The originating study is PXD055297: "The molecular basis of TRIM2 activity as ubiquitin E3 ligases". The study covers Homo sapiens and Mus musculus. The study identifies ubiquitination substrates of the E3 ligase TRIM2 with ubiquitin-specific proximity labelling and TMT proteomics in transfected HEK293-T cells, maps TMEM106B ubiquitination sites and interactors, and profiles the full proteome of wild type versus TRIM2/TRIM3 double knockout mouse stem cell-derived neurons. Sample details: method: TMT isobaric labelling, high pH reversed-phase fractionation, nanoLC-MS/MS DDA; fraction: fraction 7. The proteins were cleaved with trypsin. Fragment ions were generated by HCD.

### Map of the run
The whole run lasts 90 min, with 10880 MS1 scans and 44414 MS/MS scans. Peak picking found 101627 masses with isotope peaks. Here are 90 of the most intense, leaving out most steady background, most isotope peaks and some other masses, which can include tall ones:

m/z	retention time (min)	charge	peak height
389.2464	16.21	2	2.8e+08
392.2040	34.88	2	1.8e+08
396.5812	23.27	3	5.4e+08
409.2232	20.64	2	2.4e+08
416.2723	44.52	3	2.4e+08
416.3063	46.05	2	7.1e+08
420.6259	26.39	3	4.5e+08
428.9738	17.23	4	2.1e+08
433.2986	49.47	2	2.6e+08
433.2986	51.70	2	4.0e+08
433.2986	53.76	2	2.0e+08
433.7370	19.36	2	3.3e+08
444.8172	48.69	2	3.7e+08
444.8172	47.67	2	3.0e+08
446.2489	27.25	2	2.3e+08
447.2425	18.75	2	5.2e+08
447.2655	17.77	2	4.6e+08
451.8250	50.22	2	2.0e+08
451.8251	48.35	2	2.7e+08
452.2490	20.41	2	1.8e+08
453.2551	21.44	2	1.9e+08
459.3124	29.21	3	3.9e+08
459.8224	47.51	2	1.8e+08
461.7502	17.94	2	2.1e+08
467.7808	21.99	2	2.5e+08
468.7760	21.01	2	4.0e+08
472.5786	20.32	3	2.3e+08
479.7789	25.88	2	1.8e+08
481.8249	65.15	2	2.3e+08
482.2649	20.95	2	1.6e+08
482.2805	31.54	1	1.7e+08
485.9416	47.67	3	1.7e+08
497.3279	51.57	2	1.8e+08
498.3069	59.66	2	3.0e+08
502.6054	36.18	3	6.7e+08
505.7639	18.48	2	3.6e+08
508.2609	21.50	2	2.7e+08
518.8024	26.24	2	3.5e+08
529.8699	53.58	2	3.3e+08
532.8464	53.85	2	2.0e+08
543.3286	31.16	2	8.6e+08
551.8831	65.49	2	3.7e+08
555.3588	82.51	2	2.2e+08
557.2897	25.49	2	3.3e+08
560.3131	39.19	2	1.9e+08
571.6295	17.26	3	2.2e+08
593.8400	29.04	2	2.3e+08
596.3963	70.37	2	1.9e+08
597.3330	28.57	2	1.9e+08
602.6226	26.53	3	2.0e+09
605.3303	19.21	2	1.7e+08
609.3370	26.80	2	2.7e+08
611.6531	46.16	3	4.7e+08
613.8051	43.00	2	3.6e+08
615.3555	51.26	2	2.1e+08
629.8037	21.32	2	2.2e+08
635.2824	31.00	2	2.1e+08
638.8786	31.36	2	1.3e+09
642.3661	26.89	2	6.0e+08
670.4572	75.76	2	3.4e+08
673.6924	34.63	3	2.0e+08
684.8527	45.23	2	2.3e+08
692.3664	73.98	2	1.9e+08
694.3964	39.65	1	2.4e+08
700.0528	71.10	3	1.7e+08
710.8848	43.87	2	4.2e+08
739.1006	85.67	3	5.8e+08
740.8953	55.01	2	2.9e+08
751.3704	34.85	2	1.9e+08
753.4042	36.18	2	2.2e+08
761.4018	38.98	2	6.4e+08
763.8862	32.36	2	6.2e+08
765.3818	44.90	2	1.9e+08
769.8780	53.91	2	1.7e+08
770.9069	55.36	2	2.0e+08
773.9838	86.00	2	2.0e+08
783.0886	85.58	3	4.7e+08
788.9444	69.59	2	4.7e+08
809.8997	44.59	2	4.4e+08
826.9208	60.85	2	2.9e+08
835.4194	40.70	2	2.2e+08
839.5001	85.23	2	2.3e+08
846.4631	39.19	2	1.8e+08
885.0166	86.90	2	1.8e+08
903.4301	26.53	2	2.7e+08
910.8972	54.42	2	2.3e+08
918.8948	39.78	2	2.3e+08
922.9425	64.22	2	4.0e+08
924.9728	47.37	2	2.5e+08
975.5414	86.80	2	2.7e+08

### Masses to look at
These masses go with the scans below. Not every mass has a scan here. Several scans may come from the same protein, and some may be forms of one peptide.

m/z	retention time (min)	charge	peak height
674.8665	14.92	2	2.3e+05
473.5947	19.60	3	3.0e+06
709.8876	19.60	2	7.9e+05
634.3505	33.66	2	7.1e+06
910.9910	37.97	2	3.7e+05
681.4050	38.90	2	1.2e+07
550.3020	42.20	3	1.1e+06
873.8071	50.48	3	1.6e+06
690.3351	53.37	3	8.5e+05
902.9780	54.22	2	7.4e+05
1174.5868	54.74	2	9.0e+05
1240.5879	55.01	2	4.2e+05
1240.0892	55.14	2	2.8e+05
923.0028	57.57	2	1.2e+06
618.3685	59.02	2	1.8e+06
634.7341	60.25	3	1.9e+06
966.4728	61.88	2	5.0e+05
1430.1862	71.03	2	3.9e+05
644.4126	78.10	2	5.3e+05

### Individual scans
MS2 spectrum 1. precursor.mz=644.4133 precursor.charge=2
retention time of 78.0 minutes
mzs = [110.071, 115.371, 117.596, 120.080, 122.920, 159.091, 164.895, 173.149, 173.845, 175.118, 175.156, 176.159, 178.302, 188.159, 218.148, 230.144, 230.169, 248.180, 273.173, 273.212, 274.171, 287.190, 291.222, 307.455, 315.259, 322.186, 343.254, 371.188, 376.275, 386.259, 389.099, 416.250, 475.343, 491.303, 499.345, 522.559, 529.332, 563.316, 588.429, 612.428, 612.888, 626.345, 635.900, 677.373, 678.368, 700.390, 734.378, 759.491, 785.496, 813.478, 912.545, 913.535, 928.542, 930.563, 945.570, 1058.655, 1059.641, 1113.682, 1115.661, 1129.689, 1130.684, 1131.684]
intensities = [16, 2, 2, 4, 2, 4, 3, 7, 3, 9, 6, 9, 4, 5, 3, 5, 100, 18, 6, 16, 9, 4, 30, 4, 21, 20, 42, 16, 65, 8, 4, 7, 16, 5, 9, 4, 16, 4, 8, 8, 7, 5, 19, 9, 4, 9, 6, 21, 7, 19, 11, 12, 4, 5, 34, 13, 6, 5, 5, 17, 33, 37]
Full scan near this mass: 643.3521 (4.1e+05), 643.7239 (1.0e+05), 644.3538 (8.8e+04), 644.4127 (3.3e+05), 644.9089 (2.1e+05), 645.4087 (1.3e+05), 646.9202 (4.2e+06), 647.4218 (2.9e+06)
Ranking:
1. [TMT6plex]-LWNGLVK[TMT6plex], 90%
Source protein: N-acetylgalactosaminyltransferase 7 (Galnt7, Q80VA0)
Peak identities:
230.169	intact tag
376.275	y1
343.254	b1
945.570	y6
315.259	a1
759.491	y5
635.900	precursor-NH3++
813.478	b5
475.343	y2
529.332	b2
912.545	b6
700.390	b4
588.429	y3
626.345	b3-NH3
928.542	y6-NH3
159.091	immonium W

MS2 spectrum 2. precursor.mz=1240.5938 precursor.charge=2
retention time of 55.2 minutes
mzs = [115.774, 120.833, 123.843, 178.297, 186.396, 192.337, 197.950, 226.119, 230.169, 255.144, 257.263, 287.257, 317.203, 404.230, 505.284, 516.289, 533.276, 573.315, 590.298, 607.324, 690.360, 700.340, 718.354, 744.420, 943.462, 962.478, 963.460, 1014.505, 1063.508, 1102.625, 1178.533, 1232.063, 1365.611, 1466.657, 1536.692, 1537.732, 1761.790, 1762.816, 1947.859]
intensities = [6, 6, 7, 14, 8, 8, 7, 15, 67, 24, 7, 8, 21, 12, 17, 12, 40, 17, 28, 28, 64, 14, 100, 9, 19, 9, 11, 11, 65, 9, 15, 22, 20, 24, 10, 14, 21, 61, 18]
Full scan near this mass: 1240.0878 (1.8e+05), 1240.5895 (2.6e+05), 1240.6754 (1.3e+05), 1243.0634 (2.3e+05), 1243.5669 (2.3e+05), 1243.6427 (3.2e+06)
Ranking:
1. [TMT6plex]-SSEGQPQATWDTGASSSGPFPR selected as M+1, 99%
Source protein: SWI/SNF-related matrix-associated actin-dependent regulator of chromatin subfamily A-like protein 1 (Smarcal1, Q8BJL0)
Peak identities:
718.354	b5
230.169	intact tag
1063.508	y11
690.360	a5
533.276	b3
590.298	b4
255.144	y2-NH3
317.203	b1
1761.790	y17
943.462	b7
505.284	a3
573.315	y5
226.119	internal-QP
1178.533	y12
700.340	b5-H2O
404.230	b2
516.289	y4
1014.505	b8
1536.692	y15
962.478	y10

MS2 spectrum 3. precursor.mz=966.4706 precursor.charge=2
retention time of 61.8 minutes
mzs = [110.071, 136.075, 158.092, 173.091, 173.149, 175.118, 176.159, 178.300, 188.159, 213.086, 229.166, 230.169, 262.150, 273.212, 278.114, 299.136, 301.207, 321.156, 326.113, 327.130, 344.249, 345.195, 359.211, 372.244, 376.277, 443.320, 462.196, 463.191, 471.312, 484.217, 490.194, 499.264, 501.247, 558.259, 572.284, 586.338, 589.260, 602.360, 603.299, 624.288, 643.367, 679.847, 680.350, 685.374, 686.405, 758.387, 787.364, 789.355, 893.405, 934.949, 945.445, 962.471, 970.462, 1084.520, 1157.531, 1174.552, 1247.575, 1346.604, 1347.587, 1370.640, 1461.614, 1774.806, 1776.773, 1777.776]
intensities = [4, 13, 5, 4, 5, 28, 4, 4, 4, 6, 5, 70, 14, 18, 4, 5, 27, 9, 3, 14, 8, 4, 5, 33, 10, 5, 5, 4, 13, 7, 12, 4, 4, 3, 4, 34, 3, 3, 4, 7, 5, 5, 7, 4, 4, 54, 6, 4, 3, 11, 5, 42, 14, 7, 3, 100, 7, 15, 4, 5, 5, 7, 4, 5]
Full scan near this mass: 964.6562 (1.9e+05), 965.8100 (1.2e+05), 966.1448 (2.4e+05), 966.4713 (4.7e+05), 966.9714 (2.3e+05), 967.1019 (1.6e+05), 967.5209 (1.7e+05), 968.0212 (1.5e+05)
Ranking:
1. [TMT6plex]-AAVDGDPDNYIAYYR, 99%
Source protein: DnaJ homolog subfamily C member 3 (Dnajc3, Q91YW3)
Peak identities:
1174.552	y9
230.169	intact tag
758.387	b6
962.471	y7
586.338	b4
372.244	b2
175.118	y1
301.207	b1
273.212	a1
1346.604	y11
970.462	b8
327.130	internal-PDN
471.312	b3
136.075	immonium Y
490.194	internal-PDNY
321.156	y2-NH3
344.249	a2
1084.520	b9
1247.575	b10
484.217	y3-NH3
213.086	internal-DP
945.445	y7-NH3
1461.614	y12
158.092	y1-NH3
643.367	b5
443.320	a3
572.284	y4
501.247	y3
685.374	y5
278.114	internal-NY
1157.531	y9-NH3

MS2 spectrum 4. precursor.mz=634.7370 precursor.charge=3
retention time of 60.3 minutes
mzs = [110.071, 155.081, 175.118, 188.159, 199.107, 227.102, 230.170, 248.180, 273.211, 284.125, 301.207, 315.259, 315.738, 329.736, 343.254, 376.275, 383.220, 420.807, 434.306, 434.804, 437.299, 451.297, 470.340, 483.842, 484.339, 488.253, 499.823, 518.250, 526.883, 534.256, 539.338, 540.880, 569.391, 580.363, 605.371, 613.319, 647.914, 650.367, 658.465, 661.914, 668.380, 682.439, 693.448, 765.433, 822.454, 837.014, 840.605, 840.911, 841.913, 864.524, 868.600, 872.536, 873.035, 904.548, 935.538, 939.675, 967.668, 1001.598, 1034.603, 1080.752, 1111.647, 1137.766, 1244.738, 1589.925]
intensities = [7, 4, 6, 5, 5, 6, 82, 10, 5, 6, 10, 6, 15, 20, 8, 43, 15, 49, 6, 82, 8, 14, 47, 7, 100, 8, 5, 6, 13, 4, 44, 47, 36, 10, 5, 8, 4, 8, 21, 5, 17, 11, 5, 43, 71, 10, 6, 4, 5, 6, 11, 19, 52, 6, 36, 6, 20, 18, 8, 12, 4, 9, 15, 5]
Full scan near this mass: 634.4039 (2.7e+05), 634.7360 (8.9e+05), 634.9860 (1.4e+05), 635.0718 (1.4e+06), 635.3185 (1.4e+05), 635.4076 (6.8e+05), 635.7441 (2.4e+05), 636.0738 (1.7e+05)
Ranking:
1. [TMT6plex]-AK[TMT6plex]PLVLGPEYK[TMT6plex], 99%
Source protein: N-acetylgalactosaminyltransferase 7 (Galnt7, Q80VA0)
Peak identities:
484.339	b5++
434.804	b4++
230.170	intact tag
822.454	y5
540.880	b6++
539.338	y2
765.433	y4
376.275	y1
935.538	y6
569.391	b7++
658.465	b2
967.668	b5
329.736	b2++
668.380	y3
383.220	y4++
1244.738	y9
1080.752	b6
868.600	b4
682.439	b9++
301.207	b1
1137.766	b7
1034.603	y7
650.367	y3-H2O
227.102	internal-PE
284.125	internal-GPE
939.675	a5
840.605	a4
273.211	a1
199.107	internal-PE-CO
155.081	internal-GP
Likely co-fragmented peptide: [TMT6plex]-LNSK[TMT6plex]PPNIGFK[TMT6plex] (3+), giving y3 580.363, y4 693.448, y6 904.548, y7 1001.598

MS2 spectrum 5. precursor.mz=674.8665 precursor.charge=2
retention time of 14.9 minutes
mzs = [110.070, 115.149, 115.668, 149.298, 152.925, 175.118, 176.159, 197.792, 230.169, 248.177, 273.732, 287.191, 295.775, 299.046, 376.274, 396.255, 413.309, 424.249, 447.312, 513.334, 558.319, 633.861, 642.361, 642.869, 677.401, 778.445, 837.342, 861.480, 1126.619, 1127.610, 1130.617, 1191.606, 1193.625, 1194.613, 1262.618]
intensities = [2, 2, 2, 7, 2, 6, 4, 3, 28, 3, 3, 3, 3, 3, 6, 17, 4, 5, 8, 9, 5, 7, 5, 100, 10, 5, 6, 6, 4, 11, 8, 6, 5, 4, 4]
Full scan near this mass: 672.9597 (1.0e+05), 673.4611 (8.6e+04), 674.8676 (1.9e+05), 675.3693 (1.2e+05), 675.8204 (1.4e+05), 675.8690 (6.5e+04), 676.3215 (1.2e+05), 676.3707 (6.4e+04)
Ranking:
1. [TMT6plex]-GHM[Oxidation]TTEAK[TMT6plex], 99%
Source protein: Cell division cycle 5-like protein (Cdc5l, Q6A068)
Peak identities:
642.869	precursor-CH4SO++
230.169	intact tag
396.255	a2
677.401	y4
447.312	y2
861.480	y6-CH4SO
376.274	y1
424.249	b2
778.445	y5
287.191	b1
110.070	immonium H

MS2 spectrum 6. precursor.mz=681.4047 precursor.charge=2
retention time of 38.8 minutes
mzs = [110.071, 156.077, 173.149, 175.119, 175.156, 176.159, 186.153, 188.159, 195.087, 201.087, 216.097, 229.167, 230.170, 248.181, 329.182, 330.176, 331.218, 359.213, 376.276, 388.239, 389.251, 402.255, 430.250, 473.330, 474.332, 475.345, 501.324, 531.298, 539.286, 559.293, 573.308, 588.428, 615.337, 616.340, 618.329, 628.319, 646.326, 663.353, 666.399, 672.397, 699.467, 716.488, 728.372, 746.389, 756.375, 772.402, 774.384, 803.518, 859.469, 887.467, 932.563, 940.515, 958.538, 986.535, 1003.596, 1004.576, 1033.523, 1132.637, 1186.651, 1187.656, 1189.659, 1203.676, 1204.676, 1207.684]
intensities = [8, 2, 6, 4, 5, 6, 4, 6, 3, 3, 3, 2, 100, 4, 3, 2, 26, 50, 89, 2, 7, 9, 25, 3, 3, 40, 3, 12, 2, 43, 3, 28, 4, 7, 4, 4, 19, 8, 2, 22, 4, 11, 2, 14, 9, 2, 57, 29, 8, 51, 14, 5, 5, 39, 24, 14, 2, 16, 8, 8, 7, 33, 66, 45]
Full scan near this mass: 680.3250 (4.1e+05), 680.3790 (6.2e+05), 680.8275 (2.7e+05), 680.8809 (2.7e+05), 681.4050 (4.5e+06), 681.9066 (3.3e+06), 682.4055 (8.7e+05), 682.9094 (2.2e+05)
Ranking:
1. [TMT6plex]-EAESQLVK[TMT6plex], 99%
Source protein: DnaJ homolog subfamily C member 3 (Dnajc3, Q91YW3)
Peak identities:
230.170	intact tag
376.276	y1
774.384	b5
887.467	b6
359.213	b1
559.293	b3
475.345	y2
986.535	b7
803.518	y5
588.428	y3
331.218	a1
430.250	b2
1003.596	y7
672.397	precursor-H2O++
646.326	b4
746.389	a5
932.563	y6
531.298	a3
716.488	y4
756.375	b5-H2O
402.255	a2
859.469	a6
958.538	a7
618.329	a4
699.467	y4-NH3
628.319	b4-H2O
201.087	internal-AE
216.097	internal-SQ
329.182	internal-SQL

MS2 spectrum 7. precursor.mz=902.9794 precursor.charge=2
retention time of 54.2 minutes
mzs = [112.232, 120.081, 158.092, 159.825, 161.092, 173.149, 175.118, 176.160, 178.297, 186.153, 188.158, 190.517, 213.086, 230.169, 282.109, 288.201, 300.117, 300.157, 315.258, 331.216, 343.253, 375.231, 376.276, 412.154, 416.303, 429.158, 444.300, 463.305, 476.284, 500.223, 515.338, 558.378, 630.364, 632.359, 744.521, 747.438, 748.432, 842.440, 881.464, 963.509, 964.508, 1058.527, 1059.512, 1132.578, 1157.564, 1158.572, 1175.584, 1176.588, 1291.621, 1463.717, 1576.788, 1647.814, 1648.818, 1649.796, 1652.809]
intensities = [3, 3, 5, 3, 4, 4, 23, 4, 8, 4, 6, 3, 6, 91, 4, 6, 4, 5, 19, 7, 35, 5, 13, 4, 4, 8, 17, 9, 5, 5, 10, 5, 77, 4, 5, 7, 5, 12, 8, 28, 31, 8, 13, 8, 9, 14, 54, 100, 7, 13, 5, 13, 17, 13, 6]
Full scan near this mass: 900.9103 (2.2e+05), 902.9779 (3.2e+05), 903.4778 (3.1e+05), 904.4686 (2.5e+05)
Ranking:
1. [TMT6plex]-LTADPDSEVATTSLR, 99%
Source protein: E3 SUMO-protein ligase PIAS3 (Pias3, O54714)
Peak identities:
230.169	intact tag
630.364	b4
1175.584	y11
343.253	b1
964.508	y9 M+1
963.509	y9
175.118	y1
315.258	a1
444.300	b2
842.440	b6
515.338	b3
1157.564	y11-H2O
429.158	internal-PDSE
1058.527	b8
747.438	y7
213.086	internal-DP
288.201	y2
476.284	y4
375.231	y3
158.092	y1-NH3
300.157	internal-EVA
300.117	internal-PDS
282.109	internal-PDS-H2O
416.303	a2

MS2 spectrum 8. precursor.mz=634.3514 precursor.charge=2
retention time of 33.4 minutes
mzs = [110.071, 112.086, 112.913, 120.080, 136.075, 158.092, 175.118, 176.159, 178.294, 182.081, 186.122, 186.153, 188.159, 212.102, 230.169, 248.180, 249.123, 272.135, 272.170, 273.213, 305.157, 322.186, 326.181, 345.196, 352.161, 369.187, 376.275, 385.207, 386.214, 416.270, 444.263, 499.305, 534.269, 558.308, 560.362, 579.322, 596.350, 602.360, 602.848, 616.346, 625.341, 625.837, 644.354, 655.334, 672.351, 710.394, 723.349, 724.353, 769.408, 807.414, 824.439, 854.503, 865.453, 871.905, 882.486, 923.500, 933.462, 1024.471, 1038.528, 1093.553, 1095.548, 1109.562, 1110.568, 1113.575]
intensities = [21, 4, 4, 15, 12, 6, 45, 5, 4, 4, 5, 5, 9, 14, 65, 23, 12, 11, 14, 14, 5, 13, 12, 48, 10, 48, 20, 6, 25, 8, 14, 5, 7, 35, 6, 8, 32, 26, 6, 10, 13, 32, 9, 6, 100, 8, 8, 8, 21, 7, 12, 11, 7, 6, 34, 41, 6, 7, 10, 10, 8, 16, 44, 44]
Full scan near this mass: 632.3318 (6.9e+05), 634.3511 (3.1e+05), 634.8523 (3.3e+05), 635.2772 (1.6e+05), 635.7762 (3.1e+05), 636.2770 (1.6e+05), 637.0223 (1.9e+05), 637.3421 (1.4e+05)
Ranking:
1. [TMT6plex]-DVNNPLPNR, 99%
Source protein: N-acetylgalactosaminyltransferase 7 (Galnt7, Q80VA0)
Peak identities:
672.351	b4
230.169	intact tag
369.187	y3-NH3
345.196	b1
175.118	y1
923.500	y8
558.308	b3
882.486	b6
625.837	precursor-NH3++
596.350	y5
386.214	y3
769.408	b5
212.102	internal-NP
444.263	b2
625.341	precursor-H2O++
824.439	y7
272.135	y2-NH3
644.354	a4
416.270	a2
579.322	y5-NH3
710.394	y6
807.414	y7-NH3
865.453	b6-NH3
158.092	y1-NH3
112.086	immonium R-NH3

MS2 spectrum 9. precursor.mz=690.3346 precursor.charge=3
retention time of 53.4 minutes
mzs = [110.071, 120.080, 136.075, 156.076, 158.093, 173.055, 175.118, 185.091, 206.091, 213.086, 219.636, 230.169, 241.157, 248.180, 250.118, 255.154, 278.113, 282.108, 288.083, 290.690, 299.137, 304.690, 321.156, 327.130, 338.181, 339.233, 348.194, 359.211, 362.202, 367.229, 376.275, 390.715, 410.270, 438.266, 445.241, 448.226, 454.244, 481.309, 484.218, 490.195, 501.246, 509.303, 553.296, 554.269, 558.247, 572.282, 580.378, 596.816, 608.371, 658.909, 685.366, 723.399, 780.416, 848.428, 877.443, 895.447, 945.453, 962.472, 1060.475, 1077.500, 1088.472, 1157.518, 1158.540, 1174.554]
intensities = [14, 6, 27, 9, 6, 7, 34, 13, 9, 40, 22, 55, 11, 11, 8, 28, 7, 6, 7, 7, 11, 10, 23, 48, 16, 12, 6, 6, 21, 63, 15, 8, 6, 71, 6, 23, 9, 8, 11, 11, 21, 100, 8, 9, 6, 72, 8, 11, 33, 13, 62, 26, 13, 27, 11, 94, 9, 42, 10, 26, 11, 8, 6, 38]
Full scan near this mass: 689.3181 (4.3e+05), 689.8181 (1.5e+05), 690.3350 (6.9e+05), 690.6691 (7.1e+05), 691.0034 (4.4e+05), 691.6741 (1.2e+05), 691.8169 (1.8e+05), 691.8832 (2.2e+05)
Compared with scan 3, the neutral mass is about 137.06 Da heavier. Recurring here: that scan's y1, y3, y4, y5, y7 and y9. Moved by the same mass: that scan's b1 to 438.266 (b2 here), b2 to 509.303 (b3 here), b3 to 608.371 (b4 here), b4 to 723.399 (b5 here), b5 to 780.416 (b6 here).
Ranking:
1. [TMT6plex]-HAAVDGDPDNYIAYYR, 99%
Source protein: DnaJ homolog subfamily C member 3 (Dnajc3, Q91YW3)
Peak identities:
509.303	b3
895.447	b7
572.282	y4
438.266	b2
367.229	b1
685.366	y5
230.169	intact tag
327.130	internal-PDN
962.472	y7
213.086	internal-DP
1174.554	y9
175.118	y1
608.371	b4
255.154	b3++
848.428	y6
136.075	immonium Y
1077.500	y8
723.399	b5
448.226	b7++
321.156	y2-NH3
219.636	b2++
362.202	b5++
501.246	y3
338.181	y2
110.071	immonium H
780.416	b6
185.091	internal-DP-CO
339.233	a1
877.443	b7-H2O
484.218	y3-NH3
490.195	internal-PDNY
1060.475	y8-NH3
304.690	b4++
945.453	y7-NH3
554.269	b9++
390.715	b6++
250.118	internal-NY-CO
1157.518	y9-NH3
481.309	a3
580.378	a4
278.113	internal-NY
173.055	internal-DG
288.083	internal-DGD
410.270	a2
348.194	internal-YIA
158.093	y1-NH3

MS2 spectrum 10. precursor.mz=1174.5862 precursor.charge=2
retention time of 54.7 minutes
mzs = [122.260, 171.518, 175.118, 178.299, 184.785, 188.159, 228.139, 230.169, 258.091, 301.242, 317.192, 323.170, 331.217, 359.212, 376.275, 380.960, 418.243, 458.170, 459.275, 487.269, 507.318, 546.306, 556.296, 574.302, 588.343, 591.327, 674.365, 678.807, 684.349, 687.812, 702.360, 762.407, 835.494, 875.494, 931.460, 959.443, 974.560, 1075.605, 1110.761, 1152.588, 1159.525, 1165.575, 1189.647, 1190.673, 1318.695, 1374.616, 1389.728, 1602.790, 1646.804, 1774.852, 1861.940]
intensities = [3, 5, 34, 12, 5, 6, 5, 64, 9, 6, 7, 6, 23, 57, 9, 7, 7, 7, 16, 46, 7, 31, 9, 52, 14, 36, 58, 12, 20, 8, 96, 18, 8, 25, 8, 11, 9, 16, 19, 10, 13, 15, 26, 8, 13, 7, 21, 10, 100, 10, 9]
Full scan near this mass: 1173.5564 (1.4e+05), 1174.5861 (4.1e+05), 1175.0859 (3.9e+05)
Ranking:
1. [TMT6plex]-EQSQPC[Carbamidomethyl]AENTVLSSGLTAAR, 99%
Source protein: Casein kinase II subunit alpha' (Csnk2a2, O54833)
Peak identities:
1646.804	y16
702.360	b4
230.169	intact tag
674.365	a4
359.212	b1
574.302	b3
487.269	b2
175.118	y1
546.306	a3
1189.647	y12
875.494	y9
331.217	a1
1389.728	y14
684.349	b4-H2O
762.407	y8
459.275	a2
1075.605	y11
1165.575	precursor-H2O++
588.343	y6
1318.695	y13
1159.525	b8
959.443	b6
1774.852	y17
974.560	y10
556.296	b3-H2O
258.091	internal-PC[Carbamidomethyl]
931.460	y18++
1374.616	b10
317.192	y3
458.170	internal-PC[Carbamidomethyl]AE
418.243	y4

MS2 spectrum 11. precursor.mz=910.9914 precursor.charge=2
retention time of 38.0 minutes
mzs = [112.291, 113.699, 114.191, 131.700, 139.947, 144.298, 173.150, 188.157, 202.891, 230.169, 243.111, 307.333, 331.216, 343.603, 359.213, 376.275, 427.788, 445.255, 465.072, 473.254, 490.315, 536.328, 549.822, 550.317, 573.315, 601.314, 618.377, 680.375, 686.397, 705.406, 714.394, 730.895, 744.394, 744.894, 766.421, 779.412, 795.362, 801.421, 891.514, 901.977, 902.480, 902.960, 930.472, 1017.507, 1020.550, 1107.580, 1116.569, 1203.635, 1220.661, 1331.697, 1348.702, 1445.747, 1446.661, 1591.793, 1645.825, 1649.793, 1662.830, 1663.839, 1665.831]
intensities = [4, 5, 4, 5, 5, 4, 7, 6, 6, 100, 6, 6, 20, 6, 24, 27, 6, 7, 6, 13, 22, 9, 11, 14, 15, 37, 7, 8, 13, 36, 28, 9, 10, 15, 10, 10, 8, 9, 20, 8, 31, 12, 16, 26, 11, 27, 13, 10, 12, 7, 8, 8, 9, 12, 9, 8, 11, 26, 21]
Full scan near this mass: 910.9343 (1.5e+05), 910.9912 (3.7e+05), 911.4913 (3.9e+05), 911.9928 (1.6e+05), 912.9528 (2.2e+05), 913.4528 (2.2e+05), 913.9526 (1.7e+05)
Ranking:
1. [TMT6plex]-ENQLSESVSQNK[TMT6plex], 99%
Source protein: RUN domain-containing protein 3B (Rundc3b, Q6PDC0)
Peak identities:
230.169	intact tag
601.314	b3
705.406	y4
902.480	precursor-NH3++
714.394	b4
376.275	y1
1107.580	y8
1017.507	b7
359.213	b1
490.315	y2
331.216	a1
891.514	y6
930.472	b6
573.315	a3
473.254	b2
686.397	a4
1116.569	b8
1220.661	y9
1020.550	y7
1203.635	y9-NH3
801.421	b5
901.977	precursor-H2O++
1348.702	y10
1445.747	y11-NH3
445.255	a2
1331.697	y10-NH3
618.377	y3

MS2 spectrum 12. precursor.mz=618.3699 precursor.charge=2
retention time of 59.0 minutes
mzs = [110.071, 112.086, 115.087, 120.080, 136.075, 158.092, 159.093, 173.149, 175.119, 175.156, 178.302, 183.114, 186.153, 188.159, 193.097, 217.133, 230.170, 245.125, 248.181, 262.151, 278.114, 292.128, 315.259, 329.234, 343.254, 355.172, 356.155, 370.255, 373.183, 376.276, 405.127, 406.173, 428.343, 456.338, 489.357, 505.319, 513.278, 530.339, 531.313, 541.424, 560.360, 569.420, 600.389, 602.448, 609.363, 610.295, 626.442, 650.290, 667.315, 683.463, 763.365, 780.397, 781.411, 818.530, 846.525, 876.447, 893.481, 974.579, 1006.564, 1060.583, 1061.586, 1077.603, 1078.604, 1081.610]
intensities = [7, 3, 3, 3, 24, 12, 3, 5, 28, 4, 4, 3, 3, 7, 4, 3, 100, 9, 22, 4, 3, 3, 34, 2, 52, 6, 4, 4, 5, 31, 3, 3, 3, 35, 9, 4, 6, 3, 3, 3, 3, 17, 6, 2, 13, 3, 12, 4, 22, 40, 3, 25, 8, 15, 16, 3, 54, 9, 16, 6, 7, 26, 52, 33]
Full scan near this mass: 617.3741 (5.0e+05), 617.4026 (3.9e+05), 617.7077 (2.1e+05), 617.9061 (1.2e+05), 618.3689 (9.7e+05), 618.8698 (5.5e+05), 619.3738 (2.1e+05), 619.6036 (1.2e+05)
Ranking:
1. [TMT6plex]-ILLGGYQSR, 99%
Source protein: Cell division cycle 5-like protein (Cdc5l, Q6A068)
Peak identities:
230.170	intact tag
893.481	y8
343.254	b1
683.463	b5
456.338	b2
315.259	a1
175.119	y1
780.397	y7
136.075	immonium Y
667.315	y6
569.420	b3
846.525	b6
818.530	a6
609.363	precursor-H2O++
158.092	y1-NH3
626.442	b4
245.125	y2-NH3
974.579	b7
373.183	y3-NH3
262.151	y2
650.290	y6-NH3
541.424	a3
876.447	y8-NH3
763.365	y7-NH3
292.128	internal-YQ
428.343	a2
278.114	internal-GGY
610.295	y5
406.173	internal-GGYQ
112.086	immonium R-NH3

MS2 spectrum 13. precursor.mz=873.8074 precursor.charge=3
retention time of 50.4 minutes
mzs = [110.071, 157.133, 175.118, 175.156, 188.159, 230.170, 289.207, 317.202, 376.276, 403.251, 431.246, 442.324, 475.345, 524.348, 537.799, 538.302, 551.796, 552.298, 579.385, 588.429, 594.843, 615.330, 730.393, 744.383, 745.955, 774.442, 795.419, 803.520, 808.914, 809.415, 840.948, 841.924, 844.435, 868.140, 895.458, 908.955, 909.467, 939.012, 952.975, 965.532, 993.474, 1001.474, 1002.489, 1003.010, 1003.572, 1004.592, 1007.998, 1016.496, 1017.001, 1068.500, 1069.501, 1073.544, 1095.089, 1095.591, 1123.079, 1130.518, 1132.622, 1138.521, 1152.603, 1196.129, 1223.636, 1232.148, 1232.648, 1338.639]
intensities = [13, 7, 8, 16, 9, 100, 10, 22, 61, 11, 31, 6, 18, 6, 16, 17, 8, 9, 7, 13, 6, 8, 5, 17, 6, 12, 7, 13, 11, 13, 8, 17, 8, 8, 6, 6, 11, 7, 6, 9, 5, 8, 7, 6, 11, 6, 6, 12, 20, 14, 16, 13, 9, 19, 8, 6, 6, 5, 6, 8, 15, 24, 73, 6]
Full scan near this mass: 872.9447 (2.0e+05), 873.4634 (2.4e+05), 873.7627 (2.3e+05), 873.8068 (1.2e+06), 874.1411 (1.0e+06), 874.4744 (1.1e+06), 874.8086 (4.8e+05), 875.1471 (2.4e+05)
Against scan 6, this peptide measures about 1257.61 Da heavier. The peaks in common include scan 6's y1, y2, y3 and y5.
Ranking:
1. [TMT6plex]-SNPSEQEEK[TMT6plex]EAESQLVK[TMT6plex], 99%
Source protein: DnaJ homolog subfamily C member 3 (Dnajc3, Q91YW3)
Peak identities:
230.170	intact tag
376.276	y1
431.246	b2
317.202	b1
1017.001	b14++ M+1
1095.591	y15++ M+1
475.345	y2
803.520	y5
809.415	b10++ M+1
588.429	y3
1016.496	b14++
403.251	a2
808.914	b10++
289.207	a1
1095.089	y15++
844.435	b11++
868.140	precursor-NH3+++
1001.474	b7
615.330	b4
908.955	b12++
1130.518	b8
730.393	y15+++

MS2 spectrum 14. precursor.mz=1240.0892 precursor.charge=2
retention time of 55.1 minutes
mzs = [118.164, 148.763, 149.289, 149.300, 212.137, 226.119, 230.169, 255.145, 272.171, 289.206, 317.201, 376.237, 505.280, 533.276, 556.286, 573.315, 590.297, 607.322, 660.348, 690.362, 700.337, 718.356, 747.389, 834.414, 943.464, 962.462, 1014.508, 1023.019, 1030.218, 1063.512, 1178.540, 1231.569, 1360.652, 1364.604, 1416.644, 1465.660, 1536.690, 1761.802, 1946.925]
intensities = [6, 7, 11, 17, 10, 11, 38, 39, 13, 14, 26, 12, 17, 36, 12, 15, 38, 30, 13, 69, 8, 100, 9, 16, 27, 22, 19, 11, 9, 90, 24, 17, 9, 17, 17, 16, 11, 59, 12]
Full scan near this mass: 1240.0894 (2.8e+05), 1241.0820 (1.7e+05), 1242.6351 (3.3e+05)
Ranking:
1. [TMT6plex]-SSEGQPQATWDTGASSSGPFPR, 99%
Source protein: SWI/SNF-related matrix-associated actin-dependent regulator of chromatin subfamily A-like protein 1 (Smarcal1, Q8BJL0)
Peak identities:
718.356	b5
1063.512	y11
690.362	a5
1761.802	y17
255.145	y2-NH3
230.169	intact tag
590.297	b4
533.276	b3
943.464	b7
317.201	b1
1178.540	y12
962.462	y10
1014.508	b8
505.280	a3
1231.569	precursor-NH3++
1416.644	b11
1364.604	y13
834.414	y8
1465.660	y14
573.315	y5
289.206	a1
660.348	y6
272.171	y2
556.286	y5-NH3
376.237	a2
1946.925	y19
1536.690	y15
226.119	internal-QP
747.389	y7
700.337	b5-H2O

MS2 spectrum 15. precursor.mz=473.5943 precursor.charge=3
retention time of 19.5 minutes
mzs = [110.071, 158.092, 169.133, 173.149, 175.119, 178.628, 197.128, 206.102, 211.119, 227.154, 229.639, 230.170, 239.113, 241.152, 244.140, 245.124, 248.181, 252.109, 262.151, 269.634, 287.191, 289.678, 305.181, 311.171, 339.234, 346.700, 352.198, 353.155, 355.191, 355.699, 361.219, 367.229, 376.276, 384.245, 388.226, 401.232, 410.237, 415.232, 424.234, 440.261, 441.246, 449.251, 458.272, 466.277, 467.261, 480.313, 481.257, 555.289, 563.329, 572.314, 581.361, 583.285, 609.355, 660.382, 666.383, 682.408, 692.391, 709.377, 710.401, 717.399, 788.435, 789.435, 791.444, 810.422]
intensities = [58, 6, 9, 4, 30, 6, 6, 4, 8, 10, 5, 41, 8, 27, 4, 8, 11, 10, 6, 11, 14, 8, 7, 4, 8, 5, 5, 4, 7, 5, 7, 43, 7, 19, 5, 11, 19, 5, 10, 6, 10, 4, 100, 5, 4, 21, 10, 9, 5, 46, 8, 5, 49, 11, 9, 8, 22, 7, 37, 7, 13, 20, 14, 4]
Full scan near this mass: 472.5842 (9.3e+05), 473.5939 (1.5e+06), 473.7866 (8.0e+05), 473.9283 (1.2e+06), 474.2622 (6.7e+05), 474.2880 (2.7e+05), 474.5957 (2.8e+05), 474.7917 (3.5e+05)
Ranking:
1. [TMT6plex]-HLETHNPVSR, 99%
Source protein: Laminin subunit alpha-5 (Lama5, Q61001)
Peak identities:
458.272	y4
110.071	immonium H
609.355	b3
572.314	y5
367.229	b1
230.170	intact tag
710.401	b4
175.119	y1
692.391	b4-H2O
480.313	b2
481.257	b6++
252.109	internal-HN
424.234	b5++
441.246	y4-NH3
555.289	y5-NH3
169.133	internal-PV-CO
245.124	y2-NH3
581.361	a3
682.408	a4
211.119	internal-TH-CO
339.234	a1
239.113	internal-TH
709.377	y6
361.219	y3
305.181	b3++
355.191	y6++
262.151	y2
440.261	y4-H2O
197.128	internal-PV
158.092	y1-NH3
229.639	y4++
346.700	b4-H2O++
415.232	b5-H2O++
353.155	internal-THN
810.422	y7
311.171	internal-NPV
244.140	y2-H2O

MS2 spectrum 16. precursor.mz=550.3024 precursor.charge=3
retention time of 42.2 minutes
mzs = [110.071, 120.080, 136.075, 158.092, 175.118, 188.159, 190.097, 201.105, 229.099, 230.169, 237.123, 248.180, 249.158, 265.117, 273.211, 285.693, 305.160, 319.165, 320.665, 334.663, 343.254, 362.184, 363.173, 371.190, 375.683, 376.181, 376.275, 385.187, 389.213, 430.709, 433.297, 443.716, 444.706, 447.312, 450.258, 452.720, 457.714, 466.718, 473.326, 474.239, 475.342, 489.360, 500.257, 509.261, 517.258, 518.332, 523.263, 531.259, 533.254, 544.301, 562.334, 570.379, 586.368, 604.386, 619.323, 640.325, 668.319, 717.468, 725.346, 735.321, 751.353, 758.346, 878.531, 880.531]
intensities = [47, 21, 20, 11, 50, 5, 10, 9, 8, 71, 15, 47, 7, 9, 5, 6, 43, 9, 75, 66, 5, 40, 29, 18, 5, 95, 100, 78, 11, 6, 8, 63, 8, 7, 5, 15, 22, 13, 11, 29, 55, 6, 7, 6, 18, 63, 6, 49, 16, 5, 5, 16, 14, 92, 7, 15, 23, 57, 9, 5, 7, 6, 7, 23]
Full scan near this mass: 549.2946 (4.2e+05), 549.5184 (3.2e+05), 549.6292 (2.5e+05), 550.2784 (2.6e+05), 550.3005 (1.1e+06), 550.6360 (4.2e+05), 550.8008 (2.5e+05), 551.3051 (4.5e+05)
Ranking:
1. [TMT6plex]-EDGHTYIEVK[TMT6plex], 99%
Source protein: DNA helicase B (Helb, Q6NVF4)
Peak identities:
376.275	y1
376.181	b5-H2O++
604.386	y3
385.187	b5++
230.169	intact tag
334.663	b4++
717.468	y4
475.342	y2
531.259	b3
110.071	immonium H
474.239	b2
880.531	y5
668.319	b4
457.714	b6-H2O++
136.075	immonium Y
640.325	a4
237.123	internal-TY-CO
466.718	b6++
265.117	internal-TY
751.353	b5-H2O
523.263	b7++
544.301	precursor-H2O+++

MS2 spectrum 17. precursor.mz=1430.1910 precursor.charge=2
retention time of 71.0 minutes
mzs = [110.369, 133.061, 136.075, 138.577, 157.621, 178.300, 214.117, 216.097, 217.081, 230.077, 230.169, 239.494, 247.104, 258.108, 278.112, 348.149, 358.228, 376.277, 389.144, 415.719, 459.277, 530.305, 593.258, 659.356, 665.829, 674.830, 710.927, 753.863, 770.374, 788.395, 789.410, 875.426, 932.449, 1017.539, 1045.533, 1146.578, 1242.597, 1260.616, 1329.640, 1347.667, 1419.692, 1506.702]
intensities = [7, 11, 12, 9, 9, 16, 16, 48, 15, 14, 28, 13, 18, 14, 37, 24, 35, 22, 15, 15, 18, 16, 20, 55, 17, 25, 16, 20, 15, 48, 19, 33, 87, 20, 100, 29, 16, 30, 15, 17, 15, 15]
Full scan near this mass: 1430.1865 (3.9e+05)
Ranking:
1. [TMT6plex]-QTAEESGITNSASSTLLSEYNVTNN, 99%
Source protein: Cell division cycle 5-like protein (Cdc5l, Q6A068)
Peak identities:
1045.533	b8
932.449	b7
659.356	b4
216.097	internal-TN
788.395	b5
278.112	internal-YN
358.228	b1
875.426	b6
1260.616	b10
1146.578	b9
230.169	intact tag
348.149	y3
1017.539	a8
459.277	b2
247.104	y2
1347.667	b11
1242.597	b10-H2O
530.305	b3
214.117	internal-NV
1329.640	b11-H2O
217.081	internal-ES
770.374	b5-H2O
230.077	y2-NH3
136.075	immonium Y
133.061	y1

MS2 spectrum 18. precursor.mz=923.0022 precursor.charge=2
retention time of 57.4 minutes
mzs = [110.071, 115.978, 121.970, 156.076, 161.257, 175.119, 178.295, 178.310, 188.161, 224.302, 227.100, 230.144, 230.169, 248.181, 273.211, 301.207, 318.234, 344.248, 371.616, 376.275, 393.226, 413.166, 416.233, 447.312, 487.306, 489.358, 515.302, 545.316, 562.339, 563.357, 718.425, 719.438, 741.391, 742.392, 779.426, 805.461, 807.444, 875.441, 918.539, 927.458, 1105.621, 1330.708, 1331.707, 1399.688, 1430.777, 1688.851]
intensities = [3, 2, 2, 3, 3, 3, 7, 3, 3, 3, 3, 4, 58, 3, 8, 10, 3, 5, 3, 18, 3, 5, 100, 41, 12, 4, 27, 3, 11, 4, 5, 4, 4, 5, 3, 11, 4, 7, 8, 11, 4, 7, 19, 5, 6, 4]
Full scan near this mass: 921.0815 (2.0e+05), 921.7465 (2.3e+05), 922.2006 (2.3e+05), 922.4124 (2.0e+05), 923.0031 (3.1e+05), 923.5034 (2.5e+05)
Ranking:
1. [TMT6plex]-ADVPEADLSGVDAK[TMT6plex], 99%
Source protein: SWI/SNF-related matrix-associated actin-dependent regulator of chromatin subfamily A-like protein 1 (Smarcal1, Q8BJL0)
Peak identities:
416.233	b2
230.169	intact tag
447.312	y2
515.302	b3
376.275	y1
487.306	a3
927.458	b7
562.339	y3
805.461	y6
301.207	b1
273.211	a1
918.539	y7
1330.708	y11
413.166	internal-PEAD
718.425	y5
741.391	b5
545.316	y3-NH3
227.100	internal-PE

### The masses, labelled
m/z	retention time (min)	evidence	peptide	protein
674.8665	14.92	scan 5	[TMT6plex]-GHM[Oxidation]TTEAK[TMT6plex]	Cdc5l
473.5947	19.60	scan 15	[TMT6plex]-HLETHNPVSR	Lama5
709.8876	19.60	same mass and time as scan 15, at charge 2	[TMT6plex]-HLETHNPVSR	Lama5
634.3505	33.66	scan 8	[TMT6plex]-DVNNPLPNR	Galnt7
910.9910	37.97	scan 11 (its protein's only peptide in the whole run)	[TMT6plex]-ENQLSESVSQNK[TMT6plex]	Rundc3b (rests on one peptide)
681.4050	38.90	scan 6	[TMT6plex]-EAESQLVK[TMT6plex]	Dnajc3
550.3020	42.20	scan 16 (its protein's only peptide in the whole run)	[TMT6plex]-EDGHTYIEVK[TMT6plex]	Helb (rests on one peptide)
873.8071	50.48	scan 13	[TMT6plex]-SNPSEQEEK[TMT6plex]EAESQLVK[TMT6plex]	Dnajc3
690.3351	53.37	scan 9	[TMT6plex]-HAAVDGDPDNYIAYYR	Dnajc3
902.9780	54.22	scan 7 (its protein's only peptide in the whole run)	[TMT6plex]-LTADPDSEVATTSLR	Pias3 (rests on one peptide)
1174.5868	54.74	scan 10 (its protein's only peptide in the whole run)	[TMT6plex]-EQSQPC[Carbamidomethyl]AENTVLSSGLTAAR	Csnk2a2 (rests on one peptide)
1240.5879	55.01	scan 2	[TMT6plex]-SSEGQPQATWDTGASSSGPFPR selected as M+1	Smarcal1
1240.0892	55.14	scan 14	[TMT6plex]-SSEGQPQATWDTGASSSGPFPR	Smarcal1
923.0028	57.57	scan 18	[TMT6plex]-ADVPEADLSGVDAK[TMT6plex]	Smarcal1
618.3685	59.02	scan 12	[TMT6plex]-ILLGGYQSR	Cdc5l
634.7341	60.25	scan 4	[TMT6plex]-AK[TMT6plex]PLVLGPEYK[TMT6plex]	Galnt7
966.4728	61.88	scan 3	[TMT6plex]-AAVDGDPDNYIAYYR	Dnajc3
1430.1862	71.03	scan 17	[TMT6plex]-QTAEESGITNSASSTLLSEYNVTNN	Cdc5l
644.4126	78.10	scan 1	[TMT6plex]-LWNGLVK[TMT6plex]	Galnt7

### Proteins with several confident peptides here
- Scans 1, 4 and 8: 3 peptides of N-acetylgalactosaminyltransferase 7 (Galnt7, Q80VA0). These scans cover residues 46-54, 153-163 and 264-270 of its 657 residues.
- Scans 2, 14 and 18: 2 peptides of SWI/SNF-related matrix-associated actin-dependent regulator of chromatin subfamily A-like protein 1 (Smarcal1, Q8BJL0). These scans cover residues 132-153 and 377-390 of its 910 residues.
- Scans 3, 6, 9 and 13: 4 peptides of DnaJ homolog subfamily C member 3 (Dnajc3, Q91YW3). These scans cover residues 61-76 and 134-150 of its 504 residues.
- Scans 5, 12 and 17: 3 peptides of Cell division cycle 5-like protein (Cdc5l, Q6A068). These scans cover residues 322-346, 701-708 and 719-727 of its 802 residues.